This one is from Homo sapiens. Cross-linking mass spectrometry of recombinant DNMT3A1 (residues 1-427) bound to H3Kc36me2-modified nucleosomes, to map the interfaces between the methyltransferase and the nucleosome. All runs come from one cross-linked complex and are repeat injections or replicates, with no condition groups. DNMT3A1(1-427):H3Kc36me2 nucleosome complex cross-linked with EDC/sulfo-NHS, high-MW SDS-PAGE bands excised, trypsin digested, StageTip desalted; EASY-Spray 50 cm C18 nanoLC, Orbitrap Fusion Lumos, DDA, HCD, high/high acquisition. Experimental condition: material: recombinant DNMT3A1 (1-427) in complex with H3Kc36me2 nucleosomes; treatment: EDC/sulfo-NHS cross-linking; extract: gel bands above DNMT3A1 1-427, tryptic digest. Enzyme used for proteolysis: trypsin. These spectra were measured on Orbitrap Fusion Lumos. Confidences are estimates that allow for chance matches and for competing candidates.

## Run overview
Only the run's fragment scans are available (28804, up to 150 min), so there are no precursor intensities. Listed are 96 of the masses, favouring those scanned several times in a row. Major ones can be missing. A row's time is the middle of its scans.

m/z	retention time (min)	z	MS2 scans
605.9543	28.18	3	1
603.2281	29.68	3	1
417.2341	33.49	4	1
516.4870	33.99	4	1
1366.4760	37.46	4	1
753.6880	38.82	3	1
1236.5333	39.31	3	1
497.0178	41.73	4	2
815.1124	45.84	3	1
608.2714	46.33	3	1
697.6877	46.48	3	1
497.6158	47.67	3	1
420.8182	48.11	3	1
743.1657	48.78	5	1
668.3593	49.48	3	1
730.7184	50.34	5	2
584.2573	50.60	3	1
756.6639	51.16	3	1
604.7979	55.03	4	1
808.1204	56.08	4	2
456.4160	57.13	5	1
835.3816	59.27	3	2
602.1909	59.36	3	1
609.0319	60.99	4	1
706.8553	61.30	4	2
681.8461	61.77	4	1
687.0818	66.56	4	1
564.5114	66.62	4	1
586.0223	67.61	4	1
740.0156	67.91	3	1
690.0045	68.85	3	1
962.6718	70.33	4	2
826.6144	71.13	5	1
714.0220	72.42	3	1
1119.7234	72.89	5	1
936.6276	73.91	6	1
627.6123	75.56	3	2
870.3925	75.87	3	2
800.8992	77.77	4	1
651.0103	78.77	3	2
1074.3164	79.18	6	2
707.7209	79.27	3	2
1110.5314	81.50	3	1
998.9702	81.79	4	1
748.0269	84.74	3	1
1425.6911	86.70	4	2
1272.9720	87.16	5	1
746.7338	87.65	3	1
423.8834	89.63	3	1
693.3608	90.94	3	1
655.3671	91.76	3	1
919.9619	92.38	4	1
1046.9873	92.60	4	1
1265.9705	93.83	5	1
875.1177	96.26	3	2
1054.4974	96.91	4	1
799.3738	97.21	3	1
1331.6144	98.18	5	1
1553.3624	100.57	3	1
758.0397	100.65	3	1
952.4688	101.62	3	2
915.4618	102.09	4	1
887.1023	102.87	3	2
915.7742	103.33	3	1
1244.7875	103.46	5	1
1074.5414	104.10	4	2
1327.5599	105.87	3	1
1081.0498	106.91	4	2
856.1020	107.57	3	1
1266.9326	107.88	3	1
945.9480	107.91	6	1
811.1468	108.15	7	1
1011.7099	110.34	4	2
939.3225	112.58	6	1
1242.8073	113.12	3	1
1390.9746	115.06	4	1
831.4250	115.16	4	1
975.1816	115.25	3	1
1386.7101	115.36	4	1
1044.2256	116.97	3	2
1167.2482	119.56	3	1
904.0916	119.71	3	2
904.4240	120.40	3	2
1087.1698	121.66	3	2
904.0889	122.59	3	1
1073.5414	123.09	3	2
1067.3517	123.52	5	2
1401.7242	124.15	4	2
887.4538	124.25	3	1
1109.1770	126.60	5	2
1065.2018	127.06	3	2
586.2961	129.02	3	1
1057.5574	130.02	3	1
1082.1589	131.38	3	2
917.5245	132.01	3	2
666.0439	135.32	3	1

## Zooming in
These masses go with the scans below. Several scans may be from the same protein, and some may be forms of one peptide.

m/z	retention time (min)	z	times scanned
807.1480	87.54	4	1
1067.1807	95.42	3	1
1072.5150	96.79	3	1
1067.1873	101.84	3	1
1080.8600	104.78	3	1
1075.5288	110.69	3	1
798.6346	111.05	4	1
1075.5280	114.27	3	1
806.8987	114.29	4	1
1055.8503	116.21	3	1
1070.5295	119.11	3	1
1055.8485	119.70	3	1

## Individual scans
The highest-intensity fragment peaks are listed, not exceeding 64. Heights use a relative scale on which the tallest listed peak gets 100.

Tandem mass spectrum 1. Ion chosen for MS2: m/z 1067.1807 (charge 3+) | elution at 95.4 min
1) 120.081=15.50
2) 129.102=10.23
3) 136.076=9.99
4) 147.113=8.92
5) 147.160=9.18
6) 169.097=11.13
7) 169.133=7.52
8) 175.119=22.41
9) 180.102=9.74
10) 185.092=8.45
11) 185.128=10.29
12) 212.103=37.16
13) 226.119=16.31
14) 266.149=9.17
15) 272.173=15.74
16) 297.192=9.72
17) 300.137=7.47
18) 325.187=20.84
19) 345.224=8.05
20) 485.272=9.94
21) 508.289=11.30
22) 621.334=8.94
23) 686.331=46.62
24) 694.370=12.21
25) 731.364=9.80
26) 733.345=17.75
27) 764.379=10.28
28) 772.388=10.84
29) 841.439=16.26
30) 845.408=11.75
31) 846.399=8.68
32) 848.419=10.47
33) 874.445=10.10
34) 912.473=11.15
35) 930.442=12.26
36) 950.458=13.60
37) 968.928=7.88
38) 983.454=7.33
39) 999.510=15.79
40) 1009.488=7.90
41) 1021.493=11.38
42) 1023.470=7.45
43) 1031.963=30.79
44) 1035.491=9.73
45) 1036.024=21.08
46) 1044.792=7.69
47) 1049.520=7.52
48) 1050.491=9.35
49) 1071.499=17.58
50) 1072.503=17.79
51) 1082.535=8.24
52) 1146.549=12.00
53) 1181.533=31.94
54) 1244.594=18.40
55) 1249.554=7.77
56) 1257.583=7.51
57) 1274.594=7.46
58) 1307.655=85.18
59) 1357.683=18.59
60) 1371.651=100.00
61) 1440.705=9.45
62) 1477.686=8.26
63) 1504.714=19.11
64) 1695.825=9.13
Putative IDs:
- IAATMENAQKGEIM[+15.9949]PNIPQM[+15.9949]SAFWYAVR: 99%
Protein: Maltose/maltodextrin-binding periplasmic protein (malE, P0AEX9, Escherichia coli)
Peak assignments: 1371.651 -> y11 | 1307.655 -> y11-64 | 686.331 -> y11^2+ | 212.103 -> PN internal | 175.119 -> y1 | 325.187 -> PNI internal | 1504.714 -> b14 | 1357.683 -> b13 | 1244.594 -> b12 | 1071.499 -> y18^2+ | 226.119 -> PQ internal | 841.439 -> y6 | 999.510 -> y8 | 120.081 -> immonium F | 930.442 -> b9 | 694.370 -> y5 | 1146.549 -> y9 | 508.289 -> y4 | 912.473 -> y7 | 848.419 -> y14^2+ | 185.128 -> b2 | 136.076 -> immonium Y | 1695.825 -> y14 | 1082.535 -> y9-64 | 345.224 -> y3 | 1257.583 -> y10-17 | 1274.594 -> y10

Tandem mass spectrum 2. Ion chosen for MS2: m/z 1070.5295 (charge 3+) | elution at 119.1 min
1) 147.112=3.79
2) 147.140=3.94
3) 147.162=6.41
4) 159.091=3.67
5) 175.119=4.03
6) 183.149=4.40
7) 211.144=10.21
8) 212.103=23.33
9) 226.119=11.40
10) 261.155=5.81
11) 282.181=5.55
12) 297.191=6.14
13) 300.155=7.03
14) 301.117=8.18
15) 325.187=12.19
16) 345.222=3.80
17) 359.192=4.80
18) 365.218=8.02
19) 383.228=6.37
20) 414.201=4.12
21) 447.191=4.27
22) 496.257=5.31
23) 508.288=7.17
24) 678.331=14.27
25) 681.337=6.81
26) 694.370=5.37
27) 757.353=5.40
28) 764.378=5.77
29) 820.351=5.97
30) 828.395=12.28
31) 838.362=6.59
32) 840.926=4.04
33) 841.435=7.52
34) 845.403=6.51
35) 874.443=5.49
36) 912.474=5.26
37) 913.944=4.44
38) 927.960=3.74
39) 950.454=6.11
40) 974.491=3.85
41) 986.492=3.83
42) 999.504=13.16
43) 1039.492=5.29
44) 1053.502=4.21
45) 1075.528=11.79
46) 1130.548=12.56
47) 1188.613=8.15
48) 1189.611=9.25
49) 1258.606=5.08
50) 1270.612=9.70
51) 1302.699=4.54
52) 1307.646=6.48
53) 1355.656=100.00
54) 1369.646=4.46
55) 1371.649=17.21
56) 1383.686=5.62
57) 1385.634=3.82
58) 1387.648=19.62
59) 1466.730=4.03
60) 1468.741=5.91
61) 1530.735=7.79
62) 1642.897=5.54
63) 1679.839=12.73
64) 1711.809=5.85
Compared with scan 1, the neutral mass is about 10.05 Da heavier. The peaks in common include scan 1's y1, y3, y4, y5, y6, y7 and y8.
Putative IDs:
- [+26.0157]-IAATMENAQKGEIM[+15.9949]PNIPQMSAFWYAVR: 90%
Protein: Maltose/maltodextrin-binding periplasmic protein (malE, P0AEX9, Escherichia coli)
Peak assignments: 1355.656 -> y11 | 212.103 -> PN internal | 678.331 -> y11^2+ | 999.504 -> y8 | 1679.839 -> y14 | 1130.548 -> y9 | 828.395 -> b8 | 325.187 -> PNI internal | 226.119 -> PQ internal | 211.144 -> b2 | 1270.612 -> b12 | 365.218 -> b4-18 | 1530.735 -> b14 | 841.435 -> y6 | 508.288 -> y4 | 300.155 -> GEI internal | 681.337 -> PNIPQM internal | 383.228 -> b4 | 1468.741 -> y12 | 1383.686 -> b13 | 282.181 -> b3 | 757.353 -> b7 | 694.370 -> y5 | 496.257 -> b5-18 | 912.474 -> y7 | 1258.606 -> y10 | 913.944 -> y15^2+ | 183.149 -> a2 | 447.191 -> GEIM[+15.9949] internal | 175.119 -> y1 | 1466.730 -> b14-64 | 345.222 -> y3 | 927.960 -> b17^2+ | 159.091 -> immonium W

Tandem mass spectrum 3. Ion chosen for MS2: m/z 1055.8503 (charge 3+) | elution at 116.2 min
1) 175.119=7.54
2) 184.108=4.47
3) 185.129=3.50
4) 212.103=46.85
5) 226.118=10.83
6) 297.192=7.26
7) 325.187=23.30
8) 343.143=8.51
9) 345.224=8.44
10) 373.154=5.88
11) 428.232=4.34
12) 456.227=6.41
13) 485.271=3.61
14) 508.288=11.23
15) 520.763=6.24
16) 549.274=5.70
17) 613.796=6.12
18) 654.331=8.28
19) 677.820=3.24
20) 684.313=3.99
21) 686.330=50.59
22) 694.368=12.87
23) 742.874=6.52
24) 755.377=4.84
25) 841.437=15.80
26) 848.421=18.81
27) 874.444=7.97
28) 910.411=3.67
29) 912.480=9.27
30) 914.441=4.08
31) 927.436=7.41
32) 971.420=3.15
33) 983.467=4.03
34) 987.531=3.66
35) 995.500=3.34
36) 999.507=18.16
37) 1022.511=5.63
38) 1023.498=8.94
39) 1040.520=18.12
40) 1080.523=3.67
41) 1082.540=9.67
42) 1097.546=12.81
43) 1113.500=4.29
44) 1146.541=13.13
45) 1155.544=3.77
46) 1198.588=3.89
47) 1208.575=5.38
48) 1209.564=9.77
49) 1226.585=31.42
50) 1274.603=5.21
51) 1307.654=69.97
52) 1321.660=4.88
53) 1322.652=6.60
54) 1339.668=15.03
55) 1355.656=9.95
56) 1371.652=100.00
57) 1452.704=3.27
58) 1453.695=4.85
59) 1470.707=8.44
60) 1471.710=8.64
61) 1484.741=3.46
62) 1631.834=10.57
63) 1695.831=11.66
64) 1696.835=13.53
Putative IDs:
- IAATME[-18.0106]NAQKGEIMPNIPQM[+15.9949]SAFWYAVR: 45%
- IAAT[-18.0106]MENAQKGEIMPNIPQM[+15.9949]SAFWYAVR: 30%
- anything else: 25%
Localization is not certain.
Protein: Maltose/maltodextrin-binding periplasmic protein (malE, P0AEX9, Escherichia coli), if the peptide is right
Peak assignments (top candidate): 1371.652 -> y11 | 1307.654 -> y11-64 | 686.330 -> y11^2+ | 212.103 -> PN internal | 1226.585 -> b12 | 325.187 -> PNI internal | 848.421 -> y14^2+ | 999.507 -> y8 | 1040.520 -> b10 | 841.437 -> y6 | 1339.668 -> b13 | 1696.835 -> y14 iso1 | 1146.541 -> y9 | 694.368 -> y5 | 1097.546 -> b11 | 1695.831 -> y14 | 508.288 -> y4 | 226.118 -> PQ internal | 1631.834 -> y14-64 | 1209.564 -> b12-17 | 1082.540 -> y9-64 | 912.480 -> y7 | 1023.498 -> b10-17 | 1471.710 -> b14 iso1 | 343.143 -> MPN internal | 345.224 -> y3 | 1470.707 -> b14 | 654.331 -> y11-64^2+ | 175.119 -> y1 | 1322.652 -> b13-17 | 742.874 -> y12^2+ | 456.227 -> IMPN internal | 520.763 -> b10^2+ | 613.796 -> b12^2+ | 373.154 -> PQM[+15.9949] internal | 549.274 -> b11^2+ | 1022.511 -> b10-18 | 1208.575 -> b12-18 | 1274.603 -> y10 | 1321.660 -> b13-18 | 1453.695 -> b14-17 | 184.108 -> PN-28 internal | 1198.588 -> a12 | 1080.523 -> b11-17 | 185.129 -> b2 | 1484.741 -> y12 | 1452.704 -> b14-18 | 677.820 -> y11-17^2+

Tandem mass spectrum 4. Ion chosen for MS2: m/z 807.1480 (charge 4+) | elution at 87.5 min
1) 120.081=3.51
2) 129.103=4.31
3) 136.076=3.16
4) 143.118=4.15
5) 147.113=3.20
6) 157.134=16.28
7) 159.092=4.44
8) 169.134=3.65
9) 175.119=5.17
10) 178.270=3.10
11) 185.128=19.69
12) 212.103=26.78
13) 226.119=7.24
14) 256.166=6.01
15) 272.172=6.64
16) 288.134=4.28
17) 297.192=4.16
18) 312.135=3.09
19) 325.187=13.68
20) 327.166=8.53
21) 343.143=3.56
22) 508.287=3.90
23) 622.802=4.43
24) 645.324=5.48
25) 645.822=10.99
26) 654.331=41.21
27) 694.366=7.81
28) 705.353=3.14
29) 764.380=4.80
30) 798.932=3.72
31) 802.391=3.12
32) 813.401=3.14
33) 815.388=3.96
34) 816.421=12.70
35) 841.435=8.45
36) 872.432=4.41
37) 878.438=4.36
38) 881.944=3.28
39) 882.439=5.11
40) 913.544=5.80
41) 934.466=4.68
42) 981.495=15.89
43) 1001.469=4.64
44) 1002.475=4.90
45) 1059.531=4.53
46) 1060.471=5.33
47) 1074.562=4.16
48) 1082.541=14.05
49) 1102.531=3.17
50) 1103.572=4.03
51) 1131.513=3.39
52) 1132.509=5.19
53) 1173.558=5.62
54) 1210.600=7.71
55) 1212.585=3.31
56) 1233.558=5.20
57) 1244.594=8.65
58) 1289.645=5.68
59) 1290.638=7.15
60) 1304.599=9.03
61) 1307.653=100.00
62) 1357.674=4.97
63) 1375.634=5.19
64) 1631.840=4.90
Putative IDs: unknown

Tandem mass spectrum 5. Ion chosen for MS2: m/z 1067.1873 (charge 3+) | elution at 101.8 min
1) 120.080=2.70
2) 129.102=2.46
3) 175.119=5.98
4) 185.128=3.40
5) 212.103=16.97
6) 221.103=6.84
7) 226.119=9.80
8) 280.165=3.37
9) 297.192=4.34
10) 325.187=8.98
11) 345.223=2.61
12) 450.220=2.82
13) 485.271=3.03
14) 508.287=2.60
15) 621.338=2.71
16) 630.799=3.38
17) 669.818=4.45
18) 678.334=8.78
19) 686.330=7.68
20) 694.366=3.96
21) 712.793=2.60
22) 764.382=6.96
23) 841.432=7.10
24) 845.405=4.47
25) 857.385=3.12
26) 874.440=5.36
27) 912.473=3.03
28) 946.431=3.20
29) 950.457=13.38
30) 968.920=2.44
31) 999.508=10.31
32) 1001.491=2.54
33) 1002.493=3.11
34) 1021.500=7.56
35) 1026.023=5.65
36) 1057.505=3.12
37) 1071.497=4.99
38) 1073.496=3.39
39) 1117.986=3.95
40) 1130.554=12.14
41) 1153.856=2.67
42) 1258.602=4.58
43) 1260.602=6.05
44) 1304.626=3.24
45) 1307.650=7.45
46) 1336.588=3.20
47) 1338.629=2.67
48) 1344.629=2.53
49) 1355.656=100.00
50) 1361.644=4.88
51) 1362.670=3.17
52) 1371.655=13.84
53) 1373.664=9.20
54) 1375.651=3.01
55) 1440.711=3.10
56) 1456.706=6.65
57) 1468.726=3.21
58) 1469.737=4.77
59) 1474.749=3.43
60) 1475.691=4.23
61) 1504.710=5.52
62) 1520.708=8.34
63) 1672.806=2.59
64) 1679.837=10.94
Same precursor as scan 1, but 6 min later. A modification may sit on another residue here, which would move the fragments between the two sites. Recurring here: that scan's b2, y1, y3, y4, y5, y6, y7 and y8.
Putative IDs:
- IAATM[+15.9949]ENAQKGEIM[+15.9949]PNIPQMSAFWYAVR: 99%
Protein: Maltose/maltodextrin-binding periplasmic protein (malE, P0AEX9, Escherichia coli)
Peak assignments: 1355.656 -> y11 | 212.103 -> PN internal | 1130.554 -> y9 | 1679.837 -> y14 | 999.508 -> y8 | 226.119 -> PQ internal | 1373.664 -> b13 | 325.187 -> PNI internal | 678.334 -> y11^2+ | 1520.708 -> b14 | 841.432 -> y6 | 1456.706 -> b14-64 | 1260.602 -> b12 | 175.119 -> y1 | 1504.710 -> b27-17^2+ | 1469.737 -> y12 iso1 | 1258.602 -> y10 | 669.818 -> y11-17^2+ | 694.366 -> y5 | 185.128 -> b2 | 630.799 -> b12^2+ | 1468.726 -> y12 | 946.431 -> b9 | 1057.505 -> b10-17 | 912.473 -> y7 | 120.080 -> immonium F | 1338.629 -> y11-17 | 345.223 -> y3 | 508.287 -> y4

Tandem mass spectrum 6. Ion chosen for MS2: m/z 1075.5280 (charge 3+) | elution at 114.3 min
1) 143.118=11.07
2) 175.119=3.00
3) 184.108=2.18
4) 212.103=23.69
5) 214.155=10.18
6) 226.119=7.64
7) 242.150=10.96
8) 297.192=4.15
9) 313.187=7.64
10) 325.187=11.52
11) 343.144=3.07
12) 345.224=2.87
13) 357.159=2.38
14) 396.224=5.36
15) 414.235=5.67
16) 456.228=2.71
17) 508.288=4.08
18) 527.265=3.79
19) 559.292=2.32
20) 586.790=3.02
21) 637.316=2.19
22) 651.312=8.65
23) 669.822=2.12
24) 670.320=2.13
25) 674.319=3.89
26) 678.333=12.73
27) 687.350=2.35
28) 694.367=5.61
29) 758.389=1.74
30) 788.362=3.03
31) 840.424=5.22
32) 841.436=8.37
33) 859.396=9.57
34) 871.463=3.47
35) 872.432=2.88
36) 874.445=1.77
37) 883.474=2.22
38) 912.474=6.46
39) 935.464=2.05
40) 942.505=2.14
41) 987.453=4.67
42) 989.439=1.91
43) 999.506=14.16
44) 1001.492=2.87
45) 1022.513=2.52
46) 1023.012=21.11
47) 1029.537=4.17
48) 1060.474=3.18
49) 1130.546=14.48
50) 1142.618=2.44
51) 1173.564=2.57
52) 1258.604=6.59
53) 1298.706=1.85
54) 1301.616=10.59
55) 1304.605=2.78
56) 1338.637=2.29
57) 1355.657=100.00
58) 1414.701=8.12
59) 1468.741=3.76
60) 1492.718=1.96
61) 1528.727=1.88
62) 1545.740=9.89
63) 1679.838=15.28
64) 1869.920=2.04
Relative to scan 5, this peptide measures about 25.02 Da heavier. Recurring here: that scan's y7, y8, y9, y10, y11, y11^2+, y12 and y14. Moved by the same mass: scan 5's b14 to 1545.740.
Putative IDs:
- [+57.0215]-IAATMENAQKGEIMPNIPQMSAFWYAVR: 70%
- anything else: 30%
Protein: Maltose/maltodextrin-binding periplasmic protein (malE, P0AEX9, Escherichia coli), if the peptide is right
Peak assignments: 1355.657 -> y11 | 212.103 -> PN internal | 1679.838 -> y14 | 1130.546 -> y9 | 999.506 -> y8 | 678.333 -> y11^2+ | 325.187 -> PNI internal | 143.118 -> a1 | 242.150 -> b2 | 1301.616 -> b12 | 214.155 -> a2 | 1545.740 -> b14 | 859.396 -> b8 | 651.312 -> b12^2+ | 841.436 -> y6 | 1414.701 -> b13 | 226.119 -> PQ internal | 313.187 -> b3 | 1258.604 -> y10 | 912.474 -> y7 | 414.235 -> b4 | 694.367 -> y5 | 396.224 -> b4-18 | 840.424 -> y14^2+ | 987.453 -> b9 | 508.288 -> y4 | 674.319 -> b6 | 527.265 -> b5-18 | 1468.741 -> y12 | 343.144 -> MPN internal | 788.362 -> b7 | 586.790 -> b11^2+ | 175.119 -> y1 | 345.224 -> y3 | 456.228 -> IMPN internal | 357.159 -> PQM internal | 1338.637 -> y11-17 | 184.108 -> PN-28 internal | 670.320 -> y11-17^2+ iso1 | 669.822 -> y11-17^2+ | 935.464 -> b17^2+ | 1869.920 -> b17 | 1528.727 -> b14-17

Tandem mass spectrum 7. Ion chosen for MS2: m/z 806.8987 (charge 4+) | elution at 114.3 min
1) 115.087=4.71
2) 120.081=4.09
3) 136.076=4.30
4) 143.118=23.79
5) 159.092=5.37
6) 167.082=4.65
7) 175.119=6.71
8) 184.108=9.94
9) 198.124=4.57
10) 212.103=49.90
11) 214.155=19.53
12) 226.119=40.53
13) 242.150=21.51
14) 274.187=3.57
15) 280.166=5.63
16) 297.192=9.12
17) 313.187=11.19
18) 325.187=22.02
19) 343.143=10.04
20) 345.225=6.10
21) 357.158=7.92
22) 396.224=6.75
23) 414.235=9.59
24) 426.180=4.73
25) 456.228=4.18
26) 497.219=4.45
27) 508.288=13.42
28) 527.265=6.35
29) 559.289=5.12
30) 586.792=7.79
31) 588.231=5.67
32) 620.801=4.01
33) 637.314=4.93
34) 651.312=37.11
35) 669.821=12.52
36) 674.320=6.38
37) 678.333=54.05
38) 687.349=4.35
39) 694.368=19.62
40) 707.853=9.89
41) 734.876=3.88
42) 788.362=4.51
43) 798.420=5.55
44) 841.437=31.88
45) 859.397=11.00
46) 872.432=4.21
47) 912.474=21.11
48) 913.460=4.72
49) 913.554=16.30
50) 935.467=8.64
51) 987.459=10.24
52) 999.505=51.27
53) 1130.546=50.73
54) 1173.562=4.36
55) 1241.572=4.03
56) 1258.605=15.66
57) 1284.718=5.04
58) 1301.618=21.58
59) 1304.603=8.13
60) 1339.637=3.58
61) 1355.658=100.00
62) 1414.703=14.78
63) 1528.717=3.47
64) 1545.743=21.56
Against scan 5, the neutral mass is about 25.03 Da heavier. Recurring here: that scan's y5, y6, y7, y8, y9, y10, y11 and y11^2+. Moved by the same mass: that scan's b14 to 1545.743.
Putative IDs:
- [+57.0215]-IAATMENAQKGEIMPNIPQMSAFWYAVR: 65%
- anything else: 35%
Protein: Maltose/maltodextrin-binding periplasmic protein (malE, P0AEX9, Escherichia coli), if the peptide is right
Peak assignments: 1355.658 -> y11 | 678.333 -> y11^2+ | 999.505 -> y8 | 1130.546 -> y9 | 212.103 -> PN internal | 226.119 -> PQ internal | 651.312 -> b12^2+ | 841.437 -> y6 | 143.118 -> a1 | 325.187 -> PNI internal | 1301.618 -> b12 | 1545.743 -> b14 | 242.150 -> b2 | 912.474 -> y7 | 694.368 -> y5 | 214.155 -> a2 | 1258.605 -> y10 | 1414.703 -> b13 | 508.288 -> y4 | 669.821 -> y11-17^2+ | 313.187 -> b3 | 859.397 -> b8 | 987.459 -> b9 | 343.143 -> MPN internal | 184.108 -> PN-28 internal | 707.853 -> b13^2+ | 414.235 -> b4 | 935.467 -> b17^2+ | 357.158 -> PQM internal | 586.792 -> b11^2+ | 396.224 -> b4-18 | 175.119 -> y1 | 674.320 -> b6 | 527.265 -> b5-18 | 345.225 -> y3 | 159.092 -> immonium W | 198.124 -> PQ-28 internal | 788.362 -> b7 | 497.219 -> FWY internal | 136.076 -> immonium Y | 456.228 -> IMPN internal | 120.081 -> immonium F | 1241.572 -> y10-17 | 620.801 -> y10-18^2+ | 734.876 -> y12^2+ | 274.187 -> y2 | 1528.717 -> b14-17

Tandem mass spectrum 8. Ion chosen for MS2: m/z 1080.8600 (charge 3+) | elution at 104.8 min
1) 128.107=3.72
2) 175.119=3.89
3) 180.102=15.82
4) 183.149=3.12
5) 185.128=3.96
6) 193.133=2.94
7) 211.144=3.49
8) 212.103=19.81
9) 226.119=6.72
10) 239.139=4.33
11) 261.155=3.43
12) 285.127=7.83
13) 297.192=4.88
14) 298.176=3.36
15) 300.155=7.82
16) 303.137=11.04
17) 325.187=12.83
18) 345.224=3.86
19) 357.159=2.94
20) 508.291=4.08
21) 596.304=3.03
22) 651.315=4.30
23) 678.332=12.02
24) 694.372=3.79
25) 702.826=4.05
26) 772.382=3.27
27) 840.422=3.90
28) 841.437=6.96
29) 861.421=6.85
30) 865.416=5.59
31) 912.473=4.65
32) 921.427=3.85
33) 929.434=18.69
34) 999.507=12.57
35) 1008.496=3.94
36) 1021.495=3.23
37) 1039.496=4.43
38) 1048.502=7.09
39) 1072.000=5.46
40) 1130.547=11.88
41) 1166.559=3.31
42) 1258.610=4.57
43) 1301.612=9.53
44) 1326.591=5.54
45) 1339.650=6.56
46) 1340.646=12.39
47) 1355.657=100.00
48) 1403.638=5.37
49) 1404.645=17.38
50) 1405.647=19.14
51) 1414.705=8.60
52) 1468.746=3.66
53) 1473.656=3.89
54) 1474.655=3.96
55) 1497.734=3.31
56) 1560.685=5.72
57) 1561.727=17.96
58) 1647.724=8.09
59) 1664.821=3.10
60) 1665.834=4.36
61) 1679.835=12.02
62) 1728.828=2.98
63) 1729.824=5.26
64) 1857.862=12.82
Putative IDs:
- IAATMENAQK[+57.0215]GEIM[+15.9949]PNIPQMSAFWYAVR: 30%
- IAATM[+57.0215]ENAQKGEIM[+15.9949]PNIPQMSAFWYAVR: 10%
- IAATME[+57.0215]NAQKGEIM[+15.9949]PNIPQMSAFWYAVR: 10%
- IAATMENAQKGE[+57.0215]IM[+15.9949]PNIPQMSAFWYAVR: 10%
- anything else: 40%
Localization is not certain.
Protein: Maltose/maltodextrin-binding periplasmic protein (malE, P0AEX9, Escherichia coli), if the peptide is right
Peak assignments (top candidate): 1355.657 -> y11 | 212.103 -> PN internal | 1561.727 -> b14 | 325.187 -> PNI internal | 999.507 -> y8 | 1679.835 -> y14 | 678.332 -> y11^2+ | 1130.547 -> y9 | 1301.612 -> b12 | 1414.705 -> b13 | 300.155 -> GEI internal | 841.437 -> y6 | 226.119 -> PQ internal | 912.473 -> y7 | 1258.610 -> y10 | 651.315 -> b12^2+ | 508.291 -> y4 | 185.128 -> b2 | 840.422 -> y14^2+ | 175.119 -> y1 | 345.224 -> y3 | 694.372 -> y5 | 1468.746 -> y12 | 211.144 -> IP internal | 1497.734 -> b14-64 | 183.149 -> IP-28 internal | 357.159 -> PQM internal

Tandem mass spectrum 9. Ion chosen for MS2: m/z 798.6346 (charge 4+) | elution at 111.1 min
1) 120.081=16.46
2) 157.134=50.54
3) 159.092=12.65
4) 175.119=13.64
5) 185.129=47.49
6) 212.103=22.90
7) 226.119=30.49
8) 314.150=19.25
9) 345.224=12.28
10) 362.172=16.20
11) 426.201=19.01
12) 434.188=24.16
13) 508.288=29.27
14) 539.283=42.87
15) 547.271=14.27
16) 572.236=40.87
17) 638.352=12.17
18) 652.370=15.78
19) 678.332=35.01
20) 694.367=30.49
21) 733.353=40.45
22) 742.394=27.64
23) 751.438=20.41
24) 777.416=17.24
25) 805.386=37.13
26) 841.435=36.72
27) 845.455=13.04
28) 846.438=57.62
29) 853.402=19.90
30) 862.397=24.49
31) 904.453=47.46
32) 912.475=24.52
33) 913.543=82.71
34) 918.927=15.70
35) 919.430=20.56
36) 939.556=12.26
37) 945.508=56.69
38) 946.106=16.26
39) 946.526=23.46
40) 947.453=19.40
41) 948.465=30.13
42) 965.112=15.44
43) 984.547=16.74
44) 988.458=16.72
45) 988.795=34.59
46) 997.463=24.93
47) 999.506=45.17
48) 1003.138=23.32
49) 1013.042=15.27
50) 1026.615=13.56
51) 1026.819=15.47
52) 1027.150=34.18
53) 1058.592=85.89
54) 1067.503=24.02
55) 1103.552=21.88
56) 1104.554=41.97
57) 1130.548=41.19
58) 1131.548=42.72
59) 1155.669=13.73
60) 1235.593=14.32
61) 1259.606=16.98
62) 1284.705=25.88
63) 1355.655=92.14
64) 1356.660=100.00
Against scan 1, the neutral mass is about 8.01 Da lighter. Recurring here: scan 1's b2, y1, y3, y4, y5, y6, y7 and y8. Moved by the same mass, divided by the ion's charge: scan 1's y18^2+ to 1067.503.
Putative IDs:
- IAATMENAQKGEIMPNIPQMSAFWYAVR and an aluminium ion in place of three protons (+23.958 Da), position not fixed by the fragments: 90%
Protein: Maltose/maltodextrin-binding periplasmic protein (malE, P0AEX9, Escherichia coli)
Peak assignments: 1356.660 -> y11 iso1 | 1355.655 -> y11 | 157.134 -> a2 | 185.129 -> b2 | 999.506 -> y8 | 1131.548 -> y19^2+ | 1130.548 -> y9 | 841.435 -> y6 | 678.332 -> y11^2+ | 1027.150 -> y27^3+ iso1 | 694.367 -> y5 | 508.288 -> y4 | 912.475 -> y7 | 862.397 -> b16^2+ | 1067.503 -> y18^2+ | 1003.138 -> y26^3+ | 919.430 -> b17^2+ iso1 | 120.081 -> immonium F | 918.927 -> b17^2+ | 1026.819 -> y27^3+ | 175.119 -> y1 | 159.092 -> immonium W | 345.224 -> y3

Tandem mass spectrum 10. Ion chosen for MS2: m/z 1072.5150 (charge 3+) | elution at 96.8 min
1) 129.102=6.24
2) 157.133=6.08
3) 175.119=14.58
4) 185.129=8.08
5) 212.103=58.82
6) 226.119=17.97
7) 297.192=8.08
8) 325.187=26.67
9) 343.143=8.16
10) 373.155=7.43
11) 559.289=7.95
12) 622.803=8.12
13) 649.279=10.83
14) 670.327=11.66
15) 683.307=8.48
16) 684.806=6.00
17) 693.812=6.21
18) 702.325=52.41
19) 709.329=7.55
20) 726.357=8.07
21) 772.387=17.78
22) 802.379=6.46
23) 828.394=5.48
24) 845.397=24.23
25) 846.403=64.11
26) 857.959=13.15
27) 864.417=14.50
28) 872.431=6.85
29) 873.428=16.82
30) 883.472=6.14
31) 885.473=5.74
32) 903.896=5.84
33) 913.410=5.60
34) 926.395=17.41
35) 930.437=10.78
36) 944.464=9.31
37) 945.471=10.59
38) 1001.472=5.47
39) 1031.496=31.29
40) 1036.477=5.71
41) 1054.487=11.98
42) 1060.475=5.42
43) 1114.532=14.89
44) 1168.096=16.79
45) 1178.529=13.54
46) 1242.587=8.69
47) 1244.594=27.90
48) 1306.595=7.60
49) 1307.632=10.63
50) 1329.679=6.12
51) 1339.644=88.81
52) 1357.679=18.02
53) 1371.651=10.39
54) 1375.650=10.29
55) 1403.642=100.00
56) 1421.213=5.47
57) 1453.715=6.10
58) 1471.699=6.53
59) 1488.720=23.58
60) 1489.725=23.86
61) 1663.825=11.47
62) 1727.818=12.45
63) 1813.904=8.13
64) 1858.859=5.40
Against scan 1, the neutral mass is about 16.00 Da heavier. Shared peaks include scan 1's b2, b9, b12, b13 and y1.
Putative IDs:
- IAATMENAQKGEIMPNIPQM[+15.9949]SAFW[+31.9898]YAVR: 80%
- anything else: 20%
Protein: Maltose/maltodextrin-binding periplasmic protein (malE, P0AEX9, Escherichia coli), if the peptide is right
Peak assignments: 1403.642 -> y11 | 1339.644 -> y11-64 | 212.103 -> PN internal | 702.325 -> y11^2+ | 1031.496 -> y8 | 1244.594 -> b12 | 325.187 -> PNI internal | 1489.725 -> b14 iso1 | 1488.720 -> b14 | 1357.679 -> b13 | 226.119 -> PQ internal | 873.428 -> y6 | 1114.532 -> y9-64 | 175.119 -> y1 | 864.417 -> y14^2+ | 1178.529 -> y9 | 1727.818 -> y14 | 670.327 -> y11-64^2+ | 1663.825 -> y14-64 | 930.437 -> b9 | 945.471 -> y7 iso1 | 944.464 -> y7 | 1242.587 -> y10-64 | 343.143 -> MPN internal | 622.803 -> b12^2+ | 185.129 -> b2 | 726.357 -> y5 | 1306.595 -> y10 | 709.329 -> y5-17 | 373.155 -> PQM[+15.9949] internal | 802.379 -> b8 | 693.812 -> y11-17^2+ | 1329.679 -> a13 | 157.133 -> a2 | 913.410 -> b9-17 | 1858.859 -> y15

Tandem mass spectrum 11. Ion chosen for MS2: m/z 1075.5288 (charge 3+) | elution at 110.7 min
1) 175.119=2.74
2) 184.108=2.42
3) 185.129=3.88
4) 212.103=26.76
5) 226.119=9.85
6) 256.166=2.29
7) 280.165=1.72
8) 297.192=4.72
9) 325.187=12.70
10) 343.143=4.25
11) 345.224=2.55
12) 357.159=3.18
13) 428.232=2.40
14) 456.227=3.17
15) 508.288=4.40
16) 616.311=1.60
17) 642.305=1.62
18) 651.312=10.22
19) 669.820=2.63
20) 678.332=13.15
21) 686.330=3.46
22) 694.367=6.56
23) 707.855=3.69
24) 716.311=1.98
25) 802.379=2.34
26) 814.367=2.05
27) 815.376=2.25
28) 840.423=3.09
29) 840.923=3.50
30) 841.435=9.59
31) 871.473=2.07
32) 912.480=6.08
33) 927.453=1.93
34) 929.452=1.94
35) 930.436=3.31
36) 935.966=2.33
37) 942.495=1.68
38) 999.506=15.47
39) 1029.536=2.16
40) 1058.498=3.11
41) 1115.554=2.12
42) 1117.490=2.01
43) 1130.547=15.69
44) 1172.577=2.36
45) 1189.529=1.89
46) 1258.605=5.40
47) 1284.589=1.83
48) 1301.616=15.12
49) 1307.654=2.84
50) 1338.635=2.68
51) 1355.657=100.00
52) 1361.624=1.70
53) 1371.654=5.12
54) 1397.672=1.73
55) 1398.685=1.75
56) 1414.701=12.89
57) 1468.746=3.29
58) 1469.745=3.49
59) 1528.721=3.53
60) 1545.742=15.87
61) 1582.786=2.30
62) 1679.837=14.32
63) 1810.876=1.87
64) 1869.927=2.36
Against scan 5, this peptide measures about 25.02 Da heavier. Recurring here: that scan's y7, y8, y9, y10, y11, y11^2+, y12 and y14. Shifted by that mass: that scan's b14 to 1545.742.
Putative IDs:
- IAATMENAQK[+57.0215]GEIMPNIPQMSAFWYAVR: 85%
- anything else: 15%
Protein: Maltose/maltodextrin-binding periplasmic protein (malE, P0AEX9, Escherichia coli)
Peak assignments: 1355.657 -> y11 | 212.103 -> PN internal | 1545.742 -> b14 | 1130.547 -> y9 | 999.506 -> y8 | 1301.616 -> b12 | 1679.837 -> y14 | 678.332 -> y11^2+ | 1414.701 -> b13 | 325.187 -> PNI internal | 651.312 -> b12^2+ | 226.119 -> PQ internal | 841.435 -> y6 | 694.367 -> y5 | 912.480 -> y7 | 1258.605 -> y10 | 508.288 -> y4 | 343.143 -> MPN internal | 185.129 -> b2 | 707.855 -> b13^2+ | 1528.721 -> b14-17 | 840.923 -> y14^2+ iso1 | 1469.745 -> y12 iso1 | 930.436 -> b9 | 1468.746 -> y12 | 357.159 -> PQM internal | 456.227 -> IMPN internal | 840.423 -> y14^2+ | 175.119 -> y1 | 1338.635 -> y11-17 | 669.820 -> y11-17^2+ | 345.224 -> y3 | 184.108 -> PN-28 internal | 1172.577 -> b11 | 1869.927 -> b17 | 802.379 -> b8 | 1582.786 -> y13 | 256.166 -> b3 | 1115.554 -> b10 | 1810.876 -> y15 | 1284.589 -> b12-17 | 1398.685 -> b13-17 iso1 | 1397.672 -> b13-17 | 642.305 -> b12-18^2+

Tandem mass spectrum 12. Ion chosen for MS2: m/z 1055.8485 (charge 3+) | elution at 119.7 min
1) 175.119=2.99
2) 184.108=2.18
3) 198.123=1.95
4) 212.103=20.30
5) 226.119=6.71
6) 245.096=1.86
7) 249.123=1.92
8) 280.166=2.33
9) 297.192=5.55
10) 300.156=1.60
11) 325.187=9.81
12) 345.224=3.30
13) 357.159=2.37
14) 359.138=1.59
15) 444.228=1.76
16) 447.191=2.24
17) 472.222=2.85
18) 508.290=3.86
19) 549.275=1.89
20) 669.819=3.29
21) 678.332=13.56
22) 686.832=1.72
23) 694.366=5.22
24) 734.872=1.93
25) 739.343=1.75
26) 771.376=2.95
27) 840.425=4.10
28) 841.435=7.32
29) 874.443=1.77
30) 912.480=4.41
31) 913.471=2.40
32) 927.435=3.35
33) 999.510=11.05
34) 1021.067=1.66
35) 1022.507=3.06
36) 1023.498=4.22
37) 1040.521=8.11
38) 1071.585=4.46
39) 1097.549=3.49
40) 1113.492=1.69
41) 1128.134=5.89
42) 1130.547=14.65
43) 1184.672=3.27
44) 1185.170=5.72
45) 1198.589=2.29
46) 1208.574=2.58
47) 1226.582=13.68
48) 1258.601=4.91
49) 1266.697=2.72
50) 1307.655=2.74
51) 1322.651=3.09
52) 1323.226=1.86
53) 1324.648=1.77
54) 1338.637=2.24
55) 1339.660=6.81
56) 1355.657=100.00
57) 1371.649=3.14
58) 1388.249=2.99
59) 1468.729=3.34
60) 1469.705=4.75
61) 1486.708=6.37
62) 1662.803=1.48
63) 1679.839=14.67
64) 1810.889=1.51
Putative IDs:
- IAATME[-18.0106]NAQKGEIM[+15.9949]PNIPQMSAFWYAVR: 45%
- IAAT[-18.0106]MENAQKGEIM[+15.9949]PNIPQMSAFWYAVR: 30%
- anything else: 25%
Localization is not certain.
Protein: Maltose/maltodextrin-binding periplasmic protein (malE, P0AEX9, Escherichia coli), if the peptide is right
Peak assignments (top candidate): 1355.657 -> y11 | 212.103 -> PN internal | 1679.839 -> y14 | 1130.547 -> y9 | 1226.582 -> b12 | 678.332 -> y11^2+ | 999.510 -> y8 | 325.187 -> PNI internal | 1040.521 -> b10 | 841.435 -> y6 | 1339.660 -> b13 | 226.119 -> PQ internal | 1486.708 -> b14 | 694.366 -> y5 | 1258.601 -> y10 | 912.480 -> y7 | 1023.498 -> b10-17 | 840.425 -> y14^2+ | 508.290 -> y4 | 1097.549 -> b11 | 1468.729 -> y12 | 345.224 -> y3 | 669.819 -> y11-17^2+ | 1322.651 -> b13-17 | 1022.507 -> b10-18 | 175.119 -> y1 | 472.222 -> IM[+15.9949]PN internal | 1208.574 -> b12-18 | 357.159 -> PQM internal | 1198.589 -> a12 | 447.191 -> GEIM[+15.9949] internal | 1338.637 -> y11-17 | 184.108 -> PN-28 internal | 198.123 -> PQ-28 internal | 734.872 -> y12^2+ | 549.275 -> b11^2+ | 245.096 -> M[+15.9949]P internal | 300.156 -> GEI internal | 359.138 -> M[+15.9949]PN internal | 1810.889 -> b17 | 1662.803 -> y14-17

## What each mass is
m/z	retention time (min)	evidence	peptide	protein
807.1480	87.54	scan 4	unknown	-
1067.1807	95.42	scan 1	IAATMENAQKGEIM[+15.9949]PNIPQM[+15.9949]SAFWYAVR	malE
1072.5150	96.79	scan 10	IAATMENAQKGEIMPNIPQM[+15.9949]SAFW[+31.9898]YAVR (uncertain)	malE, if the peptide is right
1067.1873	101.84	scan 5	IAATM[+15.9949]ENAQKGEIM[+15.9949]PNIPQMSAFWYAVR	malE
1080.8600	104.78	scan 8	IAATMENAQK[+57.0215]GEIM[+15.9949]PNIPQMSAFWYAVR (only a guess)	malE, if the peptide is right
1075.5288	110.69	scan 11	IAATMENAQK[+57.0215]GEIMPNIPQMSAFWYAVR	malE
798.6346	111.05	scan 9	IAATMENAQKGEIMPNIPQMSAFWYAVR and an aluminium ion in place of three protons (+23.958 Da), position not fixed by the fragments	malE
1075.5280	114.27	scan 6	[+57.0215]-IAATMENAQKGEIMPNIPQMSAFWYAVR (uncertain)	malE, if the peptide is right
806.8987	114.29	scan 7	[+57.0215]-IAATMENAQKGEIMPNIPQMSAFWYAVR (uncertain)	malE, if the peptide is right
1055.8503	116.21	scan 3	IAATME[-18.0106]NAQKGEIMPNIPQM[+15.9949]SAFWYAVR (only a guess)	malE, if the peptide is right
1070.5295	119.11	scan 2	[+26.0157]-IAATMENAQKGEIM[+15.9949]PNIPQMSAFWYAVR	malE
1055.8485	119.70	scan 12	IAATME[-18.0106]NAQKGEIM[+15.9949]PNIPQMSAFWYAVR (only a guess)	malE, if the peptide is right